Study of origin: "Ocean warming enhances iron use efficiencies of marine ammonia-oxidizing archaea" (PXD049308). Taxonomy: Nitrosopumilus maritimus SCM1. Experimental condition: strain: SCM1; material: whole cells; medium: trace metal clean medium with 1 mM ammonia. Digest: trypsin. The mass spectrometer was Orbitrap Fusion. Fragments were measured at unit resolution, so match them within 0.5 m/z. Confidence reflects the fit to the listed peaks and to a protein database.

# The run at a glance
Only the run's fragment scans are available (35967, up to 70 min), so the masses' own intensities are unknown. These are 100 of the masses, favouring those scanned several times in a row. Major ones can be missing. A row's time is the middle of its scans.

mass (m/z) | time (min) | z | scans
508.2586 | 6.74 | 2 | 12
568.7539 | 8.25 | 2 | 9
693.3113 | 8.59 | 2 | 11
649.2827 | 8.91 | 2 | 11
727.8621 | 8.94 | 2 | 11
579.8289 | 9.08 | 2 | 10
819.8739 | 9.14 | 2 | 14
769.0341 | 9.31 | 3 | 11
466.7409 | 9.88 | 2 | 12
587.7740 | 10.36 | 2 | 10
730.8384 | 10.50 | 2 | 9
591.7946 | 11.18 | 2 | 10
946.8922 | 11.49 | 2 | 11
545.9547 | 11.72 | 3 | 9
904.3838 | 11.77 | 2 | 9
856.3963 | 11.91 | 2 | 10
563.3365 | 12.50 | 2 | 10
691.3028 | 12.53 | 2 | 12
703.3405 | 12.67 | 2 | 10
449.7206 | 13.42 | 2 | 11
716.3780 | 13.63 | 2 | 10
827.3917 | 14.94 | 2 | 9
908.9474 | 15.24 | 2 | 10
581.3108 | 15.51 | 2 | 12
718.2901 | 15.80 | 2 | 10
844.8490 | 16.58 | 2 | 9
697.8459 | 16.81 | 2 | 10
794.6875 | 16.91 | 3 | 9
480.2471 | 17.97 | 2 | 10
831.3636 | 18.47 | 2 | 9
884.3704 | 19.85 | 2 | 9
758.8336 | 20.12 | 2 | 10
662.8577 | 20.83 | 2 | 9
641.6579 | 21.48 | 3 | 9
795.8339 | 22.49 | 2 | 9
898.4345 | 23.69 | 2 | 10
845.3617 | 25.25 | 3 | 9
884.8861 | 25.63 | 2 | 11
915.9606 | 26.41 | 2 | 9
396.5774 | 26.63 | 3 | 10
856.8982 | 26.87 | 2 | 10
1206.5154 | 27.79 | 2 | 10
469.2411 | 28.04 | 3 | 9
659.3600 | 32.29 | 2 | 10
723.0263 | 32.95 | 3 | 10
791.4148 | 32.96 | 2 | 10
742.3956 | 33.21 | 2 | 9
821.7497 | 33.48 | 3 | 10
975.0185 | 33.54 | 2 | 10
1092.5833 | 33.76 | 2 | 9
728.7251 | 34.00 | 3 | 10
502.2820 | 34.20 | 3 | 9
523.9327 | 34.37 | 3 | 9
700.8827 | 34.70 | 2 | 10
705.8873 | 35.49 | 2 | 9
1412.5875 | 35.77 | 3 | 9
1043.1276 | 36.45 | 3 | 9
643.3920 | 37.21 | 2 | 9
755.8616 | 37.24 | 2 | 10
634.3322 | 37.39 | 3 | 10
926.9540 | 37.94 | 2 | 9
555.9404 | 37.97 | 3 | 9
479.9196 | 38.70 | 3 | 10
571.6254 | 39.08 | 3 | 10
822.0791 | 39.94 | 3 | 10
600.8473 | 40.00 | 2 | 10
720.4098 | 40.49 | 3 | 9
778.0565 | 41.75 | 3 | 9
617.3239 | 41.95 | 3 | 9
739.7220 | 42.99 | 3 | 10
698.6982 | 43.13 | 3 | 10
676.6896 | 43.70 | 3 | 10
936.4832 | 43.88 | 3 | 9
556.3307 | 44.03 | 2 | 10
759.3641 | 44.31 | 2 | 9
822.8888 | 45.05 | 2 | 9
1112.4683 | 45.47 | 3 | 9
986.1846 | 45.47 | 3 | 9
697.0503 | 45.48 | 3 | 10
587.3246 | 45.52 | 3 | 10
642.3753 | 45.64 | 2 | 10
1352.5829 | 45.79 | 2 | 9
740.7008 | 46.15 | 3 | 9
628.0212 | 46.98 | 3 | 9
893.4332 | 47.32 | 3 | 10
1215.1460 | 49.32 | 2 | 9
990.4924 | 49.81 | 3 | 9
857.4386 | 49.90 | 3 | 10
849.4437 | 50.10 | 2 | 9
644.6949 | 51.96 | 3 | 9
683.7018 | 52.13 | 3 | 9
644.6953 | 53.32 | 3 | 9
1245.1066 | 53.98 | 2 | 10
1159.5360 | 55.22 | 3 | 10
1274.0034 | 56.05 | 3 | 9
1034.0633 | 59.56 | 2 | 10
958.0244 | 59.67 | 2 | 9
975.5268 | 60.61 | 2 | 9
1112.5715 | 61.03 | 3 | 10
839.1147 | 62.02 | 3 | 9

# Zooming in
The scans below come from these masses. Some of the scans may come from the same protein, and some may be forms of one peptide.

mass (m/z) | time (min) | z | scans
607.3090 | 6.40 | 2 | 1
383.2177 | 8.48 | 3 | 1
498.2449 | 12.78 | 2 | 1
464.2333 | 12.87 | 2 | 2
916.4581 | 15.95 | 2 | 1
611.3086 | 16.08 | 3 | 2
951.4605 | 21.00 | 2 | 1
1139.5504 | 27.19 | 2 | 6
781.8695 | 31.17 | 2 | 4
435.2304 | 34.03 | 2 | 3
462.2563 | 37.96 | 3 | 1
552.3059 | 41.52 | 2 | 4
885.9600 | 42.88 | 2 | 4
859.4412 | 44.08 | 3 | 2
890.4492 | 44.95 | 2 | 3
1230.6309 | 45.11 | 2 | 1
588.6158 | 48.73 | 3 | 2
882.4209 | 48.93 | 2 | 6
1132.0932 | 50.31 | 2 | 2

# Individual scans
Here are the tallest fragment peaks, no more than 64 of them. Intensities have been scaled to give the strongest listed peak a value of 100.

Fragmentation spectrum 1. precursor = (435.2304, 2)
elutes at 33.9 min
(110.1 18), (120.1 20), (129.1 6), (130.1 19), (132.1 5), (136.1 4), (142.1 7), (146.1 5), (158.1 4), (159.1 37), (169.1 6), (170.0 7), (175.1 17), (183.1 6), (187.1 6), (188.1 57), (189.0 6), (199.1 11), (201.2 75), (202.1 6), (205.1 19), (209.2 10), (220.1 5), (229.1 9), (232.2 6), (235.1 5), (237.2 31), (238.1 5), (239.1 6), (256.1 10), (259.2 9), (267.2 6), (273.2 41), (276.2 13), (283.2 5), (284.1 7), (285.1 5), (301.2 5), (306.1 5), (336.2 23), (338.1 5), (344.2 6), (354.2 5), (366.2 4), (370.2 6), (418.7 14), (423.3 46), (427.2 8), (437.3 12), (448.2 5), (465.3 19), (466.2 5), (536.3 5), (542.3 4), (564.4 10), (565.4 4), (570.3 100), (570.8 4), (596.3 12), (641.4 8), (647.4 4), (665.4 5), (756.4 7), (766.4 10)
Leading candidate: DLVHVTW (99%)
Peak labels: {"110.1": "Imm-H", "159.1": "Imm-W", "187.1": "y1-H2O", "201.2": "a2", "205.1": "y1", "229.1": "b2", "306.1": "y2", "437.3": "a4", "465.3": "b4", "466.2": "b4 M+1", "542.3": "y4", "564.4": "b5", "565.4": "b5 M+1", "641.4": "y5", "647.4": "b6-H2O", "665.4": "b6"}

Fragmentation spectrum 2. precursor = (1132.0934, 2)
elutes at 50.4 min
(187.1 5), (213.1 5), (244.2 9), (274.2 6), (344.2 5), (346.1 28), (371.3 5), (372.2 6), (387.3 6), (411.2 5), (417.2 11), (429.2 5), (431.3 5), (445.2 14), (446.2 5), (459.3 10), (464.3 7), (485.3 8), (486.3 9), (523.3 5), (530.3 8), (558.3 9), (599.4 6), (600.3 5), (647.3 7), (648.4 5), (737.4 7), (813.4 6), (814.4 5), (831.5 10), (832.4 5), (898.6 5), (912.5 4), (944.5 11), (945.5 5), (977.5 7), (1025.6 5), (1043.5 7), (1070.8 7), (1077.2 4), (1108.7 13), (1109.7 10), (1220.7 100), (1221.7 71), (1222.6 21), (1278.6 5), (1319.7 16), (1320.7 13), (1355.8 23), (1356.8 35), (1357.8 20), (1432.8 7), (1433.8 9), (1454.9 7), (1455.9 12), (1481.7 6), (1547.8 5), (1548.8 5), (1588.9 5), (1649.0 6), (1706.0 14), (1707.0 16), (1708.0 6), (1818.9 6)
Leading candidate: VMDVIGTDLVPSSVLC[Carbamidomethyl]IGYPK (99%)
Peak labels: {"213.1": "b2-H2O", "244.2": "y2", "346.1": "b3", "417.2": "a4", "445.2": "b4", "464.3": "y4", "530.3": "a5", "558.3": "b5", "737.4": "y6", "813.4": "b8-H2O", "831.5": "b8", "944.5": "b9", "945.5": "b9 M+1", "1025.6": "b10-H2O", "1043.5": "b10", "1220.7": "y11", "1221.7": "y11 M+1", "1319.7": "y12", "1320.7": "y12 M+1", "1432.8": "y13", "1547.8": "y14", "1548.8": "y14 M+1", "1649.0": "y15", "1706.0": "y16", "1707.0": "y16 M+1", "1818.9": "y17"}

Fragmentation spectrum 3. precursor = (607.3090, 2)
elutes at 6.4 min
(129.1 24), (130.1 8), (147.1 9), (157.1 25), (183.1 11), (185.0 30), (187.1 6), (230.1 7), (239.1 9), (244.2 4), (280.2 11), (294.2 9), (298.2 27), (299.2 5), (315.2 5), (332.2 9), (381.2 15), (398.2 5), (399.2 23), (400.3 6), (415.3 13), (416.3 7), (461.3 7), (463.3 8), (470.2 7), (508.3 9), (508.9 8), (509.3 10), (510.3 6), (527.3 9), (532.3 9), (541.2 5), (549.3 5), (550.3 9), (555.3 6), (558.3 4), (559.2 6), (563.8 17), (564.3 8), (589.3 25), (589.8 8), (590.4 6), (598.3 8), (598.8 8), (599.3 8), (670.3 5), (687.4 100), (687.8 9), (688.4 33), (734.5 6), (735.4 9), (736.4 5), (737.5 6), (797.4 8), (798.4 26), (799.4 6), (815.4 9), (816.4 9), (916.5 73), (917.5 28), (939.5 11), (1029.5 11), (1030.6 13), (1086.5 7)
Leading candidate: SPITQPEENAK (99%)
Peak labels: {"129.1": "y1-H2O", "147.1": "y1", "157.1": "a2", "185.0": "b2", "280.2": "b3-H2O", "298.2": "b3", "315.2": "y3-NH3", "332.2": "y3", "381.2": "b4-H2O", "399.2": "b4", "400.3": "b4 M+1", "461.3": "y4", "509.3": "b5-H2O", "527.3": "b5", "563.8": "y10^2", "598.3": "precursor-H2O^2", "670.3": "y6-NH3", "687.4": "y6", "735.4": "b7-H2O", "797.4": "y7-H2O", "798.4": "y7-NH3", "799.4": "y7-NH3 M+1", "815.4": "y7", "916.5": "y8", "917.5": "y8 M+1", "1029.5": "y9"}

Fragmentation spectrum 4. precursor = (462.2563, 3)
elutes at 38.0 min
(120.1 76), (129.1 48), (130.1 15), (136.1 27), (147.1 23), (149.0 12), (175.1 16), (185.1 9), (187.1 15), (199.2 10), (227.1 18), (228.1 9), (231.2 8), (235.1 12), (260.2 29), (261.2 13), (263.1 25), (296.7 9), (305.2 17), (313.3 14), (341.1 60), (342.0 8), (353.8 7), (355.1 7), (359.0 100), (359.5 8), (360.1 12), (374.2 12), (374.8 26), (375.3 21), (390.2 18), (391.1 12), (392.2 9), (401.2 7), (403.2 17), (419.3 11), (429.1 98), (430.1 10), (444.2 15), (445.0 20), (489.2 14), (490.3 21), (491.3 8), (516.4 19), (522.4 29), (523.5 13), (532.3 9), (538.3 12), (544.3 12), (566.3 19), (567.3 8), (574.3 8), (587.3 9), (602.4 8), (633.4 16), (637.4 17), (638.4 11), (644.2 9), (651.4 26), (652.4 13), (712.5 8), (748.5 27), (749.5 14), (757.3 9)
Leading candidate: VKFDFPEYVLK (99%)
Peak labels: {"120.1": "Imm-F", "129.1": "y1-H2O", "136.1": "Imm-Y", "147.1": "y1", "260.2": "y2", "359.0": "b6-H2O^2", "374.8": "y6^2", "375.3": "b3", "490.3": "b4", "491.3": "b4 M+1", "522.4": "y4", "523.5": "y4 M+1", "637.4": "b5", "651.4": "y5", "652.4": "y5 M+1", "748.5": "y6", "749.5": "y6 M+1"}

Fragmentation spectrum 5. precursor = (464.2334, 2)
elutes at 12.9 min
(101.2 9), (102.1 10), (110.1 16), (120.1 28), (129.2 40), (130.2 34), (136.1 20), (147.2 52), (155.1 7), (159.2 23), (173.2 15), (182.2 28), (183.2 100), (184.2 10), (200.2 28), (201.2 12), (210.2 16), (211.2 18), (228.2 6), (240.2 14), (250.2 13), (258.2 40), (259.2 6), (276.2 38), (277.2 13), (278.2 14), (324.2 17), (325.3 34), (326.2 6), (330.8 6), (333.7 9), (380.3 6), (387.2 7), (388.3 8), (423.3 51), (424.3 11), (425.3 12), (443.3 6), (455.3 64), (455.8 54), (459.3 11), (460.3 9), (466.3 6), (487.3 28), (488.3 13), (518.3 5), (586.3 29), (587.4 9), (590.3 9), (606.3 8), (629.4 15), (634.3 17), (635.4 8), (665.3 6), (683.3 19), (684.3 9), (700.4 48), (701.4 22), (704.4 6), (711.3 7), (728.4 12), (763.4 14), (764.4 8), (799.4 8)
Leading candidate: QVNYFEK (99%)
Peak labels: {"101.2": "a1", "120.1": "Imm-F", "129.2": "y1-H2O", "136.1": "Imm-Y", "147.2": "y1", "200.2": "a2", "210.2": "b2-H2O", "211.2": "b2-NH3", "228.2": "b2", "258.2": "y2-H2O", "276.2": "y2", "324.2": "b3-H2O", "325.3": "b3-NH3", "423.3": "y3", "424.3": "y3 M+1", "455.3": "precursor-H2O^2", "487.3": "b4-H2O", "586.3": "y4", "587.4": "y4 M+1", "634.3": "b5-H2O", "683.3": "y5-NH3", "684.3": "y5-NH3 M+1", "700.4": "y5", "701.4": "y5 M+1", "763.4": "b6-H2O", "799.4": "y6"}

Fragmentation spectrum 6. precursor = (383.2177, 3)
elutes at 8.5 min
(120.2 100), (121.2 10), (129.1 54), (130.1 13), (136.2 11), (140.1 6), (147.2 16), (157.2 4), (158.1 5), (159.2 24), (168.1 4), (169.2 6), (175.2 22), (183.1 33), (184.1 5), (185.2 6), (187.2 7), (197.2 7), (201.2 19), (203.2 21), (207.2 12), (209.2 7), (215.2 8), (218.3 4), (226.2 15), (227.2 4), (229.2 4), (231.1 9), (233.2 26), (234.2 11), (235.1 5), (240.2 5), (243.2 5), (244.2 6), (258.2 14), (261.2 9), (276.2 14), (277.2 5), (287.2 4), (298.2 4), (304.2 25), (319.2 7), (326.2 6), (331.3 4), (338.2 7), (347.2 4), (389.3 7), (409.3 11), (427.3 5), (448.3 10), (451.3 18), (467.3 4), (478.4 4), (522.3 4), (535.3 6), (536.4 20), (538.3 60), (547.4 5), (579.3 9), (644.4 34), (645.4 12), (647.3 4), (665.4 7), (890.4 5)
Leading candidate: FLDKPVETAK (99%)
Peak labels: {"120.2": "Imm-F", "129.1": "y1-H2O", "147.2": "y1", "201.2": "y2-NH3", "218.3": "y2", "233.2": "a2", "243.2": "b2-H2O", "261.2": "b2", "319.2": "y3", "448.3": "y4", "547.4": "y5", "644.4": "y6", "645.4": "y6 M+1"}

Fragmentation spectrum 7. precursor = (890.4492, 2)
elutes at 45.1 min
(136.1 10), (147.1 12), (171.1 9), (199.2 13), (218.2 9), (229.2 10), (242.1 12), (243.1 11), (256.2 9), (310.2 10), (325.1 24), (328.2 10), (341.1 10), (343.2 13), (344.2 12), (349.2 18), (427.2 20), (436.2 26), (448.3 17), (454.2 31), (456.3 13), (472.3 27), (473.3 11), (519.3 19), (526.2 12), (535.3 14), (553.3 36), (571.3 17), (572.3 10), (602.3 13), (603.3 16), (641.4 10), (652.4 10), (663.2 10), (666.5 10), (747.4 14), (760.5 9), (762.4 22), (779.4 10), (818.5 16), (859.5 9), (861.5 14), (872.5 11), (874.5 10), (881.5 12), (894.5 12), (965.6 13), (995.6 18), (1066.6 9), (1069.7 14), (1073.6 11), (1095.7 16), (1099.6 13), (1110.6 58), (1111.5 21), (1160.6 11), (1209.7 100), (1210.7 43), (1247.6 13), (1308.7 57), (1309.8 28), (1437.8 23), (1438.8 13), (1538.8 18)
Leading candidate: SGPTEVVDTDLFAVMAK (99%)
Peak labels: {"147.1": "y1", "218.2": "y2", "242.1": "b3", "343.2": "b4", "349.2": "y3", "448.3": "y4", "454.2": "b5-H2O", "472.3": "b5", "473.3": "b5 M+1", "519.3": "y5", "553.3": "b6-H2O", "571.3": "b6", "652.4": "b7-H2O", "666.5": "y6", "779.4": "y7", "818.5": "y15^2", "881.5": "precursor-H2O^2", "894.5": "y8", "995.6": "y9", "1110.6": "y10", "1111.5": "y10 M+1", "1209.7": "y11", "1210.7": "y11 M+1", "1308.7": "y12", "1309.8": "y12 M+1", "1437.8": "y13", "1438.8": "y13 M+1", "1538.8": "y14"}

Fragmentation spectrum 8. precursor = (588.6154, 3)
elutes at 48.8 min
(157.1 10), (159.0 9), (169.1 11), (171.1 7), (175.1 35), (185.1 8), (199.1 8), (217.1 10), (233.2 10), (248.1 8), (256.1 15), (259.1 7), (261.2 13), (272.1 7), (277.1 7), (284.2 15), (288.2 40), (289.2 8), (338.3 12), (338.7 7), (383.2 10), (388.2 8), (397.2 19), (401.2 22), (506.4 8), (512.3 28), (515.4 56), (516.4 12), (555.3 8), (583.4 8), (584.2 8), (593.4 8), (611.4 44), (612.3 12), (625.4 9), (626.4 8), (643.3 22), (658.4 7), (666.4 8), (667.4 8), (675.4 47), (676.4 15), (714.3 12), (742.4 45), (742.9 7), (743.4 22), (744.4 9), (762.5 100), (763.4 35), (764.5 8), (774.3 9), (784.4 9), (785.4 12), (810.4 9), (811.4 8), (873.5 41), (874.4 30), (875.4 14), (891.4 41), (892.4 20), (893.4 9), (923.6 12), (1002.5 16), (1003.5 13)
Leading candidate: VPWLDMMESC[Carbamidomethyl]NIIR (99%)
Peak labels: {"157.1": "y1-H2O", "159.0": "Imm-W", "169.1": "a2", "175.1": "y1", "288.2": "y2", "338.3": "y5^2", "383.2": "b3", "401.2": "y3", "515.4": "y4", "516.4": "y4 M+1", "583.4": "a5", "593.4": "b5-H2O", "611.4": "b5", "612.3": "b5 M+1", "625.4": "b10^2", "658.4": "y5-NH3", "675.4": "y5", "676.4": "y5 M+1", "742.4": "b6", "762.5": "y6", "763.4": "y6 M+1", "784.4": "y12^2", "873.5": "b7", "891.4": "y7", "892.4": "y7 M+1", "1002.5": "b8"}

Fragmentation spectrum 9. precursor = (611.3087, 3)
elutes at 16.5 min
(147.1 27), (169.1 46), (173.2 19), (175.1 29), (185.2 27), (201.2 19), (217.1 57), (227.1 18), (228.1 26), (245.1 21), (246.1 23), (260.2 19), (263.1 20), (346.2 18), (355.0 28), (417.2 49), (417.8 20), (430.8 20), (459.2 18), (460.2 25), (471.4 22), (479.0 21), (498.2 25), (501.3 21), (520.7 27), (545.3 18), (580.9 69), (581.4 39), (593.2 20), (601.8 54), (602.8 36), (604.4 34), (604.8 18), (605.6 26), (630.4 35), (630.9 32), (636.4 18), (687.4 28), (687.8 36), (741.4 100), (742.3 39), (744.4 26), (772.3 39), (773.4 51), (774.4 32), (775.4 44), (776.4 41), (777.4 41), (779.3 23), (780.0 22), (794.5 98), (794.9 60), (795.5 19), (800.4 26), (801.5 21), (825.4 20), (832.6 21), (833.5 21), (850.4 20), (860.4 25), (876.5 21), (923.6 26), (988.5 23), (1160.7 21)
Leading candidate: IMTLNVGPQHPGSGHMR (90%)
Peak labels: {"175.1": "y1", "217.1": "a2", "227.1": "b2-H2O", "245.1": "b2", "346.2": "b3", "430.8": "y8-H2O^2", "459.2": "b4", "580.9": "y11^2", "605.6": "precursor-H2O^3", "630.4": "y12^2", "687.4": "y13^2", "741.4": "y7", "742.3": "y7 M+1", "794.5": "y15^2", "1160.7": "y11"}

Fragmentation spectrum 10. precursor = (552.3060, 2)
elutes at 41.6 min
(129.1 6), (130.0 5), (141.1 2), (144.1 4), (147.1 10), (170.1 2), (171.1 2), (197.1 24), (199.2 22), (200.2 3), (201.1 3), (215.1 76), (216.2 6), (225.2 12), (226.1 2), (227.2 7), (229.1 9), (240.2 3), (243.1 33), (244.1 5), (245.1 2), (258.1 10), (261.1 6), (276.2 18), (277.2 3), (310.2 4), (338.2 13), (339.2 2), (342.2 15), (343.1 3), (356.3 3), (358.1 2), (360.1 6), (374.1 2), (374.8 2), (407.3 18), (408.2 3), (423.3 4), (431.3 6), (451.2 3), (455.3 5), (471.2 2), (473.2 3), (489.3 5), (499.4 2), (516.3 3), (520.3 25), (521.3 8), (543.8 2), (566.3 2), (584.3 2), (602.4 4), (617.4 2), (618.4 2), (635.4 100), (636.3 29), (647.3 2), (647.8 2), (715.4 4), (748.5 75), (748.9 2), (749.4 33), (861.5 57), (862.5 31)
Leading candidate: ELLIDLMEK (99%)
Peak labels: {"147.1": "y1", "215.1": "a2", "225.2": "b2-H2O", "243.1": "b2", "258.1": "y2-H2O", "276.2": "y2", "338.2": "b3-H2O", "356.3": "b3", "374.8": "y6^2", "407.3": "y3", "408.2": "y3 M+1", "431.3": "y7^2", "520.3": "y4", "521.3": "y4 M+1", "584.3": "b5", "617.4": "y5-H2O", "618.4": "y5-NH3", "635.4": "y5", "636.3": "y5 M+1", "748.5": "y6", "861.5": "y7", "862.5": "y7 M+1"}

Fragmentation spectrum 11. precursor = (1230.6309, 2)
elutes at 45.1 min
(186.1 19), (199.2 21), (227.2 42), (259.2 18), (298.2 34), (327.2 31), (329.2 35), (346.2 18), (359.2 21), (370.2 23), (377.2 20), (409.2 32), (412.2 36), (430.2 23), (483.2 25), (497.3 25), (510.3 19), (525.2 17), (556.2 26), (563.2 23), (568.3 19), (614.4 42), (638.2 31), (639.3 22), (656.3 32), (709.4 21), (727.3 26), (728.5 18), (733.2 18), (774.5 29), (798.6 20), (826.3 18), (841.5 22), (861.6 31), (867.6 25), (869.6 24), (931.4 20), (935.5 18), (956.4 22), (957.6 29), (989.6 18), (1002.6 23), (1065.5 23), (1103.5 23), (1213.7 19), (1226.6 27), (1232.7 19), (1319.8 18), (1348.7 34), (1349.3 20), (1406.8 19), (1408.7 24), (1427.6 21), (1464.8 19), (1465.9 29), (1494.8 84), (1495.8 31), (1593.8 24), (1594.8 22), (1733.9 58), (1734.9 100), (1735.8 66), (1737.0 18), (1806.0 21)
Leading candidate: IIAAADTAPTAGNYQGFEIFYVK (90%)
Peak labels: {"199.2": "a2", "227.2": "b2", "298.2": "b3", "409.2": "y3", "412.2": "a5", "556.2": "y4", "638.2": "b7-H2O", "656.3": "b7", "709.4": "b8-H2O", "727.3": "b8", "867.6": "y15^2", "1002.6": "y8", "1464.8": "y12", "1733.9": "y15"}

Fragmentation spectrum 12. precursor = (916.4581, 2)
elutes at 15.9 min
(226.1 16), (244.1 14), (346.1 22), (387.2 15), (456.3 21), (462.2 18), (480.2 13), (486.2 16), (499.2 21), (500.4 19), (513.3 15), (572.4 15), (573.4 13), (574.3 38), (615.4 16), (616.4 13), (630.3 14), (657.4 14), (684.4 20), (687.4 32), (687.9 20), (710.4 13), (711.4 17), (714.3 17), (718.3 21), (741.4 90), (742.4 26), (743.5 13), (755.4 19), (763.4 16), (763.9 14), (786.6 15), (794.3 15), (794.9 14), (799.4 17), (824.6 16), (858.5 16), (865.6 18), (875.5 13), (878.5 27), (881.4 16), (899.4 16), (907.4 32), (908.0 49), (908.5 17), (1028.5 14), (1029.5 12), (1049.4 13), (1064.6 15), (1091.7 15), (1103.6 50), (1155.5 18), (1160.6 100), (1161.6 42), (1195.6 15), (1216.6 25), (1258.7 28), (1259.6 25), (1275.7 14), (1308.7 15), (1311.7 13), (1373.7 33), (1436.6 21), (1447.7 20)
Same neutral mass as scan 9, in a different charge state. Shared peaks include that scan's b3, y7, y11 and y13^2.
Leading candidate: IMTLNVGPQHPGSGHMR (99%)
Peak labels: {"346.1": "b3", "687.4": "y13^2", "711.4": "b7-H2O", "741.4": "y7", "742.4": "y7 M+1", "763.9": "b15^2", "878.5": "y8", "907.4": "precursor-H2O^2", "1091.7": "b10", "1103.6": "y10", "1160.6": "y11", "1161.6": "y11 M+1", "1259.6": "y12", "1373.7": "y13"}

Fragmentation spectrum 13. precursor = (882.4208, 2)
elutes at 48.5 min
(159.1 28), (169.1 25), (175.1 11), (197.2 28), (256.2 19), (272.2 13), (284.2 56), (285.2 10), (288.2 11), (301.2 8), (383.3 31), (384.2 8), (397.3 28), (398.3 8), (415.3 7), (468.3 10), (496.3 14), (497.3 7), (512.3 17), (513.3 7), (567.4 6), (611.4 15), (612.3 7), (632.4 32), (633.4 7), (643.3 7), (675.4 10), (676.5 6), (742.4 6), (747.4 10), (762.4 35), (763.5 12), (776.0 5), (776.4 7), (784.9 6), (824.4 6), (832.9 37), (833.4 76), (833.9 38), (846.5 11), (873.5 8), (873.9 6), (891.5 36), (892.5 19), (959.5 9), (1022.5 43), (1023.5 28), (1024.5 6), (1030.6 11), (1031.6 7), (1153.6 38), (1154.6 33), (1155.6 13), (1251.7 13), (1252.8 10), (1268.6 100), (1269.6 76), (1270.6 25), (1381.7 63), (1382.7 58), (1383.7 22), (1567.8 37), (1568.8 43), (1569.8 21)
The same neutral mass as scan 8, at another charge and at about the same time. Recurring here: that scan's b3, b5, b6, y1, y2, y5, y6 and y7.
Leading candidate: VPWLDMMESC[Carbamidomethyl]NIIR (99%)
Peak labels: {"159.1": "Imm-W", "169.1": "a2", "175.1": "y1", "197.2": "b2", "288.2": "y2", "383.3": "b3", "384.2": "b3 M+1", "468.3": "a4", "496.3": "b4", "611.4": "b5", "612.3": "b5 M+1", "675.4": "y5", "742.4": "b6", "762.4": "y6", "763.5": "y6 M+1", "832.9": "y13^2", "891.5": "y7", "892.5": "y7 M+1", "1022.5": "y8", "1023.5": "y8 M+1", "1153.6": "y9", "1154.6": "y9 M+1", "1251.7": "y10-NH3", "1252.8": "y10-NH3 M+1", "1268.6": "y10", "1269.6": "y10 M+1", "1381.7": "y11", "1382.7": "y11 M+1", "1567.8": "y12", "1568.8": "y12 M+1"}

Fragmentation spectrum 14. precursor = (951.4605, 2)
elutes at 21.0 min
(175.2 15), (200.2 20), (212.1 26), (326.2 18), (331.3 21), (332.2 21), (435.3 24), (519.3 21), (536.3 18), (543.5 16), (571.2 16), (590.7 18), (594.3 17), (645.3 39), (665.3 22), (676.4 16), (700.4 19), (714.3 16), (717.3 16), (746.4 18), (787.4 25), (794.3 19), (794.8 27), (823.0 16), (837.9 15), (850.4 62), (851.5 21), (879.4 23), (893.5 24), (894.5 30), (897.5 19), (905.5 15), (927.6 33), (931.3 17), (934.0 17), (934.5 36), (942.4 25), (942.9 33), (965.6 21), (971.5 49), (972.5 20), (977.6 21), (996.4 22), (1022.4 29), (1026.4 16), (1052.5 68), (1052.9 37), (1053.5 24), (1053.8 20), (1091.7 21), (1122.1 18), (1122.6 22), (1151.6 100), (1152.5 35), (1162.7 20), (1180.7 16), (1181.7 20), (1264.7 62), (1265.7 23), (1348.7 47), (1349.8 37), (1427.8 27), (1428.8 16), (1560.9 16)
Leading candidate: GSLGC[Carbamidomethyl]YIVSDGKTEPYR (98%)
Peak labels: {"175.2": "y1", "435.3": "y3", "665.3": "y5", "714.3": "y12^2", "823.0": "y14^2", "850.4": "b8 or y7", "879.4": "y15^2", "942.9": "precursor-H2O^2", "965.6": "y8", "1052.5": "y9", "1151.6": "y10", "1152.5": "y10 M+1", "1264.7": "y11", "1265.7": "y11 M+1", "1427.8": "y12", "1428.8": "y12 M+1"}

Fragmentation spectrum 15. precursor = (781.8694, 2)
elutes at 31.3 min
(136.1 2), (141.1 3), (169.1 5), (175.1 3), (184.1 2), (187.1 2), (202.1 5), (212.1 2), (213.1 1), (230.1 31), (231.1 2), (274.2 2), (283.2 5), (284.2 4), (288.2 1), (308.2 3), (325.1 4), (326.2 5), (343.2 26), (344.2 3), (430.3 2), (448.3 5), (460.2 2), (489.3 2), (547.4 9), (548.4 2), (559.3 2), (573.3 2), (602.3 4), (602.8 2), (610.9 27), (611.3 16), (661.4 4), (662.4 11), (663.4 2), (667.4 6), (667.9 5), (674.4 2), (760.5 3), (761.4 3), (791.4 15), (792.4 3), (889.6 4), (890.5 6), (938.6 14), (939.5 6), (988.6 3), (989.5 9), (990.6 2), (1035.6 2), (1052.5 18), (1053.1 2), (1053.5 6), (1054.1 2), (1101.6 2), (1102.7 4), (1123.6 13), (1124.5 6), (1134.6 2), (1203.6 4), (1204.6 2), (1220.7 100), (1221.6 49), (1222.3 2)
Leading candidate: NDLPANFEDVC[Carbamidomethyl]LR (99%)
Peak labels: {"175.1": "y1", "202.1": "a2", "212.1": "b2-H2O", "230.1": "b2", "288.2": "y2", "325.1": "b3-H2O", "326.2": "b3-NH3", "343.2": "b3", "430.3": "y3-H2O", "448.3": "y3", "547.4": "y4", "548.4": "y4 M+1", "610.9": "y10^2", "662.4": "y5", "663.4": "y5 M+1", "667.4": "y11^2", "791.4": "y6", "792.4": "y6 M+1", "938.6": "y7", "939.5": "y7 M+1", "1052.5": "y8", "1123.6": "y9", "1124.5": "y9 M+1", "1203.6": "y10-NH3", "1204.6": "y10-NH3 M+1", "1220.7": "y10", "1221.6": "y10 M+1"}

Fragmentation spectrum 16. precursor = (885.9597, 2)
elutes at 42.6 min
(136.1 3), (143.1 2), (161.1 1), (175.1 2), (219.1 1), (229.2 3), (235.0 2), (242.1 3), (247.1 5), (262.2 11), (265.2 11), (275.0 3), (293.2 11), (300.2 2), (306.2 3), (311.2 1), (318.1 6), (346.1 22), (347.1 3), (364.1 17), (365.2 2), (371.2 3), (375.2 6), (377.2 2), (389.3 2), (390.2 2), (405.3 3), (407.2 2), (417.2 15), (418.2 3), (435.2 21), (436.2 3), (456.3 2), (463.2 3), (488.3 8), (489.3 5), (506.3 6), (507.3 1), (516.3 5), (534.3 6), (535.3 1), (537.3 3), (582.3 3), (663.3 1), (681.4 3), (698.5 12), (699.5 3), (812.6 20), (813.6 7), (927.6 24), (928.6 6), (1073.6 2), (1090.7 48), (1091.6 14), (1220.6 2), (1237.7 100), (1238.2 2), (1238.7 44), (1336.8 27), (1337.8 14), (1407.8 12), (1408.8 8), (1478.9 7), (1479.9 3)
Leading candidate: EYAAVFYDNPILISR (99%)
Peak labels: {"136.1": "Imm-Y", "175.1": "y1", "262.2": "y2", "265.2": "a2", "275.0": "b2-H2O", "293.2": "b2", "346.1": "b3-H2O", "364.1": "b3", "365.2": "b3 M+1", "375.2": "y3", "407.2": "a4", "417.2": "b4-H2O", "435.2": "b4", "436.2": "b4 M+1", "488.3": "y4", "506.3": "a5", "516.3": "b5-H2O", "534.3": "b5", "535.3": "b5 M+1", "681.4": "b6", "698.5": "y6", "699.5": "y6 M+1", "812.6": "y7", "813.6": "y7 M+1", "927.6": "y8", "928.6": "y8 M+1", "1090.7": "y9", "1091.6": "y9 M+1", "1220.6": "y10-NH3", "1237.7": "y10", "1336.8": "y11", "1337.8": "y11 M+1", "1407.8": "y12", "1408.8": "y12 M+1", "1478.9": "y13", "1479.9": "y13 M+1"}

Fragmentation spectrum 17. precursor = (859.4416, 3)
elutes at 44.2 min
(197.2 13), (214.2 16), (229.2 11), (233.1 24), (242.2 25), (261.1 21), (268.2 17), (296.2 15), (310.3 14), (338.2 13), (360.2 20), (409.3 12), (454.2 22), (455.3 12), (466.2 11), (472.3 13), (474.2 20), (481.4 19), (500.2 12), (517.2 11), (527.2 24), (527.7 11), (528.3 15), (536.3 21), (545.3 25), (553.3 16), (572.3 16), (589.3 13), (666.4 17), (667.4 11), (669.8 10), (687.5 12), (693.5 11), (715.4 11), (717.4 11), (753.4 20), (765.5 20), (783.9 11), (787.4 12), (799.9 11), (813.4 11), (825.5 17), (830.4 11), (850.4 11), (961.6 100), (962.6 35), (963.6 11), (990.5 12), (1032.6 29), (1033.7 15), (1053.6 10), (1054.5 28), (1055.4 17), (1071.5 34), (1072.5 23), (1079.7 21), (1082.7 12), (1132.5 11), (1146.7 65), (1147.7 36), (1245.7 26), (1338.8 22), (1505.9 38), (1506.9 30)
Leading candidate: QLIEAC[Carbamidomethyl]NNQPYVNAPVVLVFC[Carbamidomethyl]K (99%)
Peak labels: {"214.2": "a2", "242.2": "b2", "338.2": "b3-NH3", "454.2": "y3", "466.2": "b4-H2O", "481.4": "y8^2", "536.3": "y4-NH3 or b9^2", "553.3": "y4", "666.4": "y5", "715.4": "b6", "753.4": "y13^2", "765.5": "y6", "961.6": "y8", "962.6": "y8 M+1", "1032.6": "y9", "1033.7": "y9 M+1", "1054.5": "b9-NH3", "1055.4": "b9-NH3 M+1", "1071.5": "b9", "1072.5": "b9 M+1", "1146.7": "y10", "1147.7": "y10 M+1", "1245.7": "y11", "1505.9": "y13", "1506.9": "y13 M+1"}

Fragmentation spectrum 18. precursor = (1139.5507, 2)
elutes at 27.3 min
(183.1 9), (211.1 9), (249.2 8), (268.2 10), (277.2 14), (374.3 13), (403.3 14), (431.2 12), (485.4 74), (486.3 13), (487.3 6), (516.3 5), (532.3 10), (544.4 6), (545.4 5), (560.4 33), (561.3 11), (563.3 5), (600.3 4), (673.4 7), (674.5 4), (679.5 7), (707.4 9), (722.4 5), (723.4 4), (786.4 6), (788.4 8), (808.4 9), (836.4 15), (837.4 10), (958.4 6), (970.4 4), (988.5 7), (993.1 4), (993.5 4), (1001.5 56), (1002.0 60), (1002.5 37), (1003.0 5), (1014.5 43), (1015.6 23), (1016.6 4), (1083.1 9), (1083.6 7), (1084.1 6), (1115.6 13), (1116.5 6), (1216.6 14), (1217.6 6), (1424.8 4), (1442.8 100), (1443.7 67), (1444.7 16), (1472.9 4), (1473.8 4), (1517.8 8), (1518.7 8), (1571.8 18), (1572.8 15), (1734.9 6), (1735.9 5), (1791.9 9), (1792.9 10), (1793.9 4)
Leading candidate: IYPLGYEPETTPESTDPNVR (99%)
Peak labels: {"249.2": "a2", "277.2": "b2", "374.3": "b3", "485.4": "y4", "486.3": "y4 M+1", "487.3": "b4", "516.3": "a5", "544.4": "b5", "600.3": "y5", "673.4": "y12^2", "679.5": "a6", "707.4": "b6", "786.4": "y14^2", "788.4": "y7", "808.4": "a7", "836.4": "b7", "837.4": "b7 M+1", "1001.5": "y18^2", "1014.5": "y9", "1015.6": "y9 M+1", "1083.1": "y19^2", "1115.6": "y10", "1116.5": "y10 M+1", "1216.6": "y11", "1217.6": "y11 M+1", "1424.8": "y13-H2O", "1442.8": "y13", "1443.7": "y13 M+1", "1472.9": "b13-H2O", "1571.8": "y14", "1572.8": "y14 M+1", "1734.9": "y15", "1735.9": "y15 M+1", "1791.9": "y16", "1792.9": "y16 M+1", "1793.9": "b16"}

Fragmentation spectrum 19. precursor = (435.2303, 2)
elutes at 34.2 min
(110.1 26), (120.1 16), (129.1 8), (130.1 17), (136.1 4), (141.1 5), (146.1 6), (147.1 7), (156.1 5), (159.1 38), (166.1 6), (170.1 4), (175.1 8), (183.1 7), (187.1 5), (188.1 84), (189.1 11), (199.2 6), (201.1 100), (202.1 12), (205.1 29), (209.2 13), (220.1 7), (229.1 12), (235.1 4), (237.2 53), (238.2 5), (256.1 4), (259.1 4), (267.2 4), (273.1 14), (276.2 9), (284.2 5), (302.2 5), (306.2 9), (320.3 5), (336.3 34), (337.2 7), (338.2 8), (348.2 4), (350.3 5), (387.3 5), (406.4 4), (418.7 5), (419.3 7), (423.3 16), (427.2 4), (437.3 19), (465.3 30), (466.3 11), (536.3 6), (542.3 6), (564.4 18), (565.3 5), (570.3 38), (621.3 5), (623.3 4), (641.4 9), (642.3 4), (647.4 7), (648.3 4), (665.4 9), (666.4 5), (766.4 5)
The same precursor as scan 1 and at about the same time. The peaks in common include that scan's b2, b4, b5, b6, y1, y2, y4 and y5.
Leading candidate: DLVHVTW (99%)
Peak labels: {"110.1": "Imm-H", "159.1": "Imm-W", "187.1": "y1-H2O", "188.1": "y1-NH3", "201.1": "a2", "205.1": "y1", "229.1": "b2", "306.2": "y2", "387.3": "y3-H2O", "437.3": "a4", "465.3": "b4", "466.3": "b4 M+1", "536.3": "a5", "542.3": "y4", "564.4": "b5", "565.3": "b5 M+1", "623.3": "y5-H2O", "641.4": "y5", "642.3": "y5 M+1", "647.4": "b6-H2O", "648.3": "b6-H2O M+1", "665.4": "b6", "666.4": "b6 M+1"}

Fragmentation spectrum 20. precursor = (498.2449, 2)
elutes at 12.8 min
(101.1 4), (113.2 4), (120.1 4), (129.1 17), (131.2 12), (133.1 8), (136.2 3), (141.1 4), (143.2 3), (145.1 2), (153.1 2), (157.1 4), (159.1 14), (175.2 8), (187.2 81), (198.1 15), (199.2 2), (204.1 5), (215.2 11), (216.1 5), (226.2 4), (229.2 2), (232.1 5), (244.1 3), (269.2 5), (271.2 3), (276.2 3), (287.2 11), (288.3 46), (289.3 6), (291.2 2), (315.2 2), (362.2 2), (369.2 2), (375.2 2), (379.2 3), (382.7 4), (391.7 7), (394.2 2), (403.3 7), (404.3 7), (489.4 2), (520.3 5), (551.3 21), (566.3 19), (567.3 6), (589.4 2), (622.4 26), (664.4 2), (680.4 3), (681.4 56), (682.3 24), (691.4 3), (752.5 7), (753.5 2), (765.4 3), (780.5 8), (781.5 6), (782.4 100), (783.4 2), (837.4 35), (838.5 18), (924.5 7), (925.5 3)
Leading candidate: ASGVDYDLR (99%)
Peak labels: {"131.2": "a2", "136.2": "Imm-Y", "141.1": "b2-H2O", "157.1": "y1-H2O", "159.1": "b2", "175.2": "y1", "198.1": "b3-H2O", "216.1": "b3", "271.2": "y2-NH3", "287.2": "a4", "288.3": "y2", "315.2": "b4", "403.3": "y3", "489.4": "precursor-H2O^2", "566.3": "y4", "567.3": "y4 M+1", "681.4": "y5", "682.3": "y5 M+1", "780.5": "y6", "837.4": "y7", "838.5": "y7 M+1", "924.5": "y8", "925.5": "y8 M+1"}

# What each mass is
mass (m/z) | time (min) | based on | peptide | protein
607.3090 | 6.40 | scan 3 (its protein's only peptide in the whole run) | SPITQPEENAK | Cyclophilin TM1367-like domain-containing protein (A9A1E5) (rests on one peptide)
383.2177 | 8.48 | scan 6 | FLDKPVETAK | Nitroreductase (A9A4B6)
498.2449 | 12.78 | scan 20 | ASGVDYDLR | NADH dehydrogenase (Quinone) (A9A347)
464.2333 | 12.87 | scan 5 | QVNYFEK | NADH dehydrogenase (Quinone) (A9A347)
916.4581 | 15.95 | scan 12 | IMTLNVGPQHPGSGHMR | NADH dehydrogenase (Quinone) (A9A347)
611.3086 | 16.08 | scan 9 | IMTLNVGPQHPGSGHMR | NADH dehydrogenase (Quinone) (A9A347)
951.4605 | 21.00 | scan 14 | GSLGC[Carbamidomethyl]YIVSDGKTEPYR | NADH dehydrogenase (Quinone) (A9A347)
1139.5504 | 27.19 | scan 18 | IYPLGYEPETTPESTDPNVR | Nitroreductase (A9A4B6)
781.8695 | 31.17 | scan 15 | NDLPANFEDVC[Carbamidomethyl]LR | NADH dehydrogenase (Quinone) (A9A347)
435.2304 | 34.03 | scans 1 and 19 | DLVHVTW | Nitroreductase (A9A4B6)
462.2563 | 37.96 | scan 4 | VKFDFPEYVLK | Nitroreductase (A9A4B6)
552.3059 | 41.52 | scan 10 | ELLIDLMEK | NADH dehydrogenase (Quinone) (A9A347)
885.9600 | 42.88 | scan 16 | EYAAVFYDNPILISR | NADH dehydrogenase (Quinone) (A9A347)
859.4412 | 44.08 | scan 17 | QLIEAC[Carbamidomethyl]NNQPYVNAPVVLVFC[Carbamidomethyl]K | Nitroreductase (A9A4B6)
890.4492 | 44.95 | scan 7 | SGPTEVVDTDLFAVMAK | Nitroreductase (A9A4B6)
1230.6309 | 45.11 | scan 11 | IIAAADTAPTAGNYQGFEIFYVK | Nitroreductase (A9A4B6)
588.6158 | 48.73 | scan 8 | VPWLDMMESC[Carbamidomethyl]NIIR | NADH dehydrogenase (Quinone) (A9A347)
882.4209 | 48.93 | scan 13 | VPWLDMMESC[Carbamidomethyl]NIIR | NADH dehydrogenase (Quinone) (A9A347)
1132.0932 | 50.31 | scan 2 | VMDVIGTDLVPSSVLC[Carbamidomethyl]IGYPK | Nitroreductase (A9A4B6)

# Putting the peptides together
- Scans 1, 2, 4, 6, 7, 11, 17, 18 and 19: 8 peptides of Nitroreductase (Nmar_0709, A9A4B6). These scans cover residues 10-29, 39-55, 62-71, 75-97, 104-125, 130-140, 176-196 and 209-215 of its 215 residues.
- Scans 5, 8, 9, 10, 12, 13, 14, 15, 16 and 20: 8 peptides of NADH dehydrogenase (Quinone) (Nmar_0279, A9A347). These scans cover residues 18-34, 146-154, 172-191, 195-209, 233-241, 270-283 and 320-336 of its 378 residues.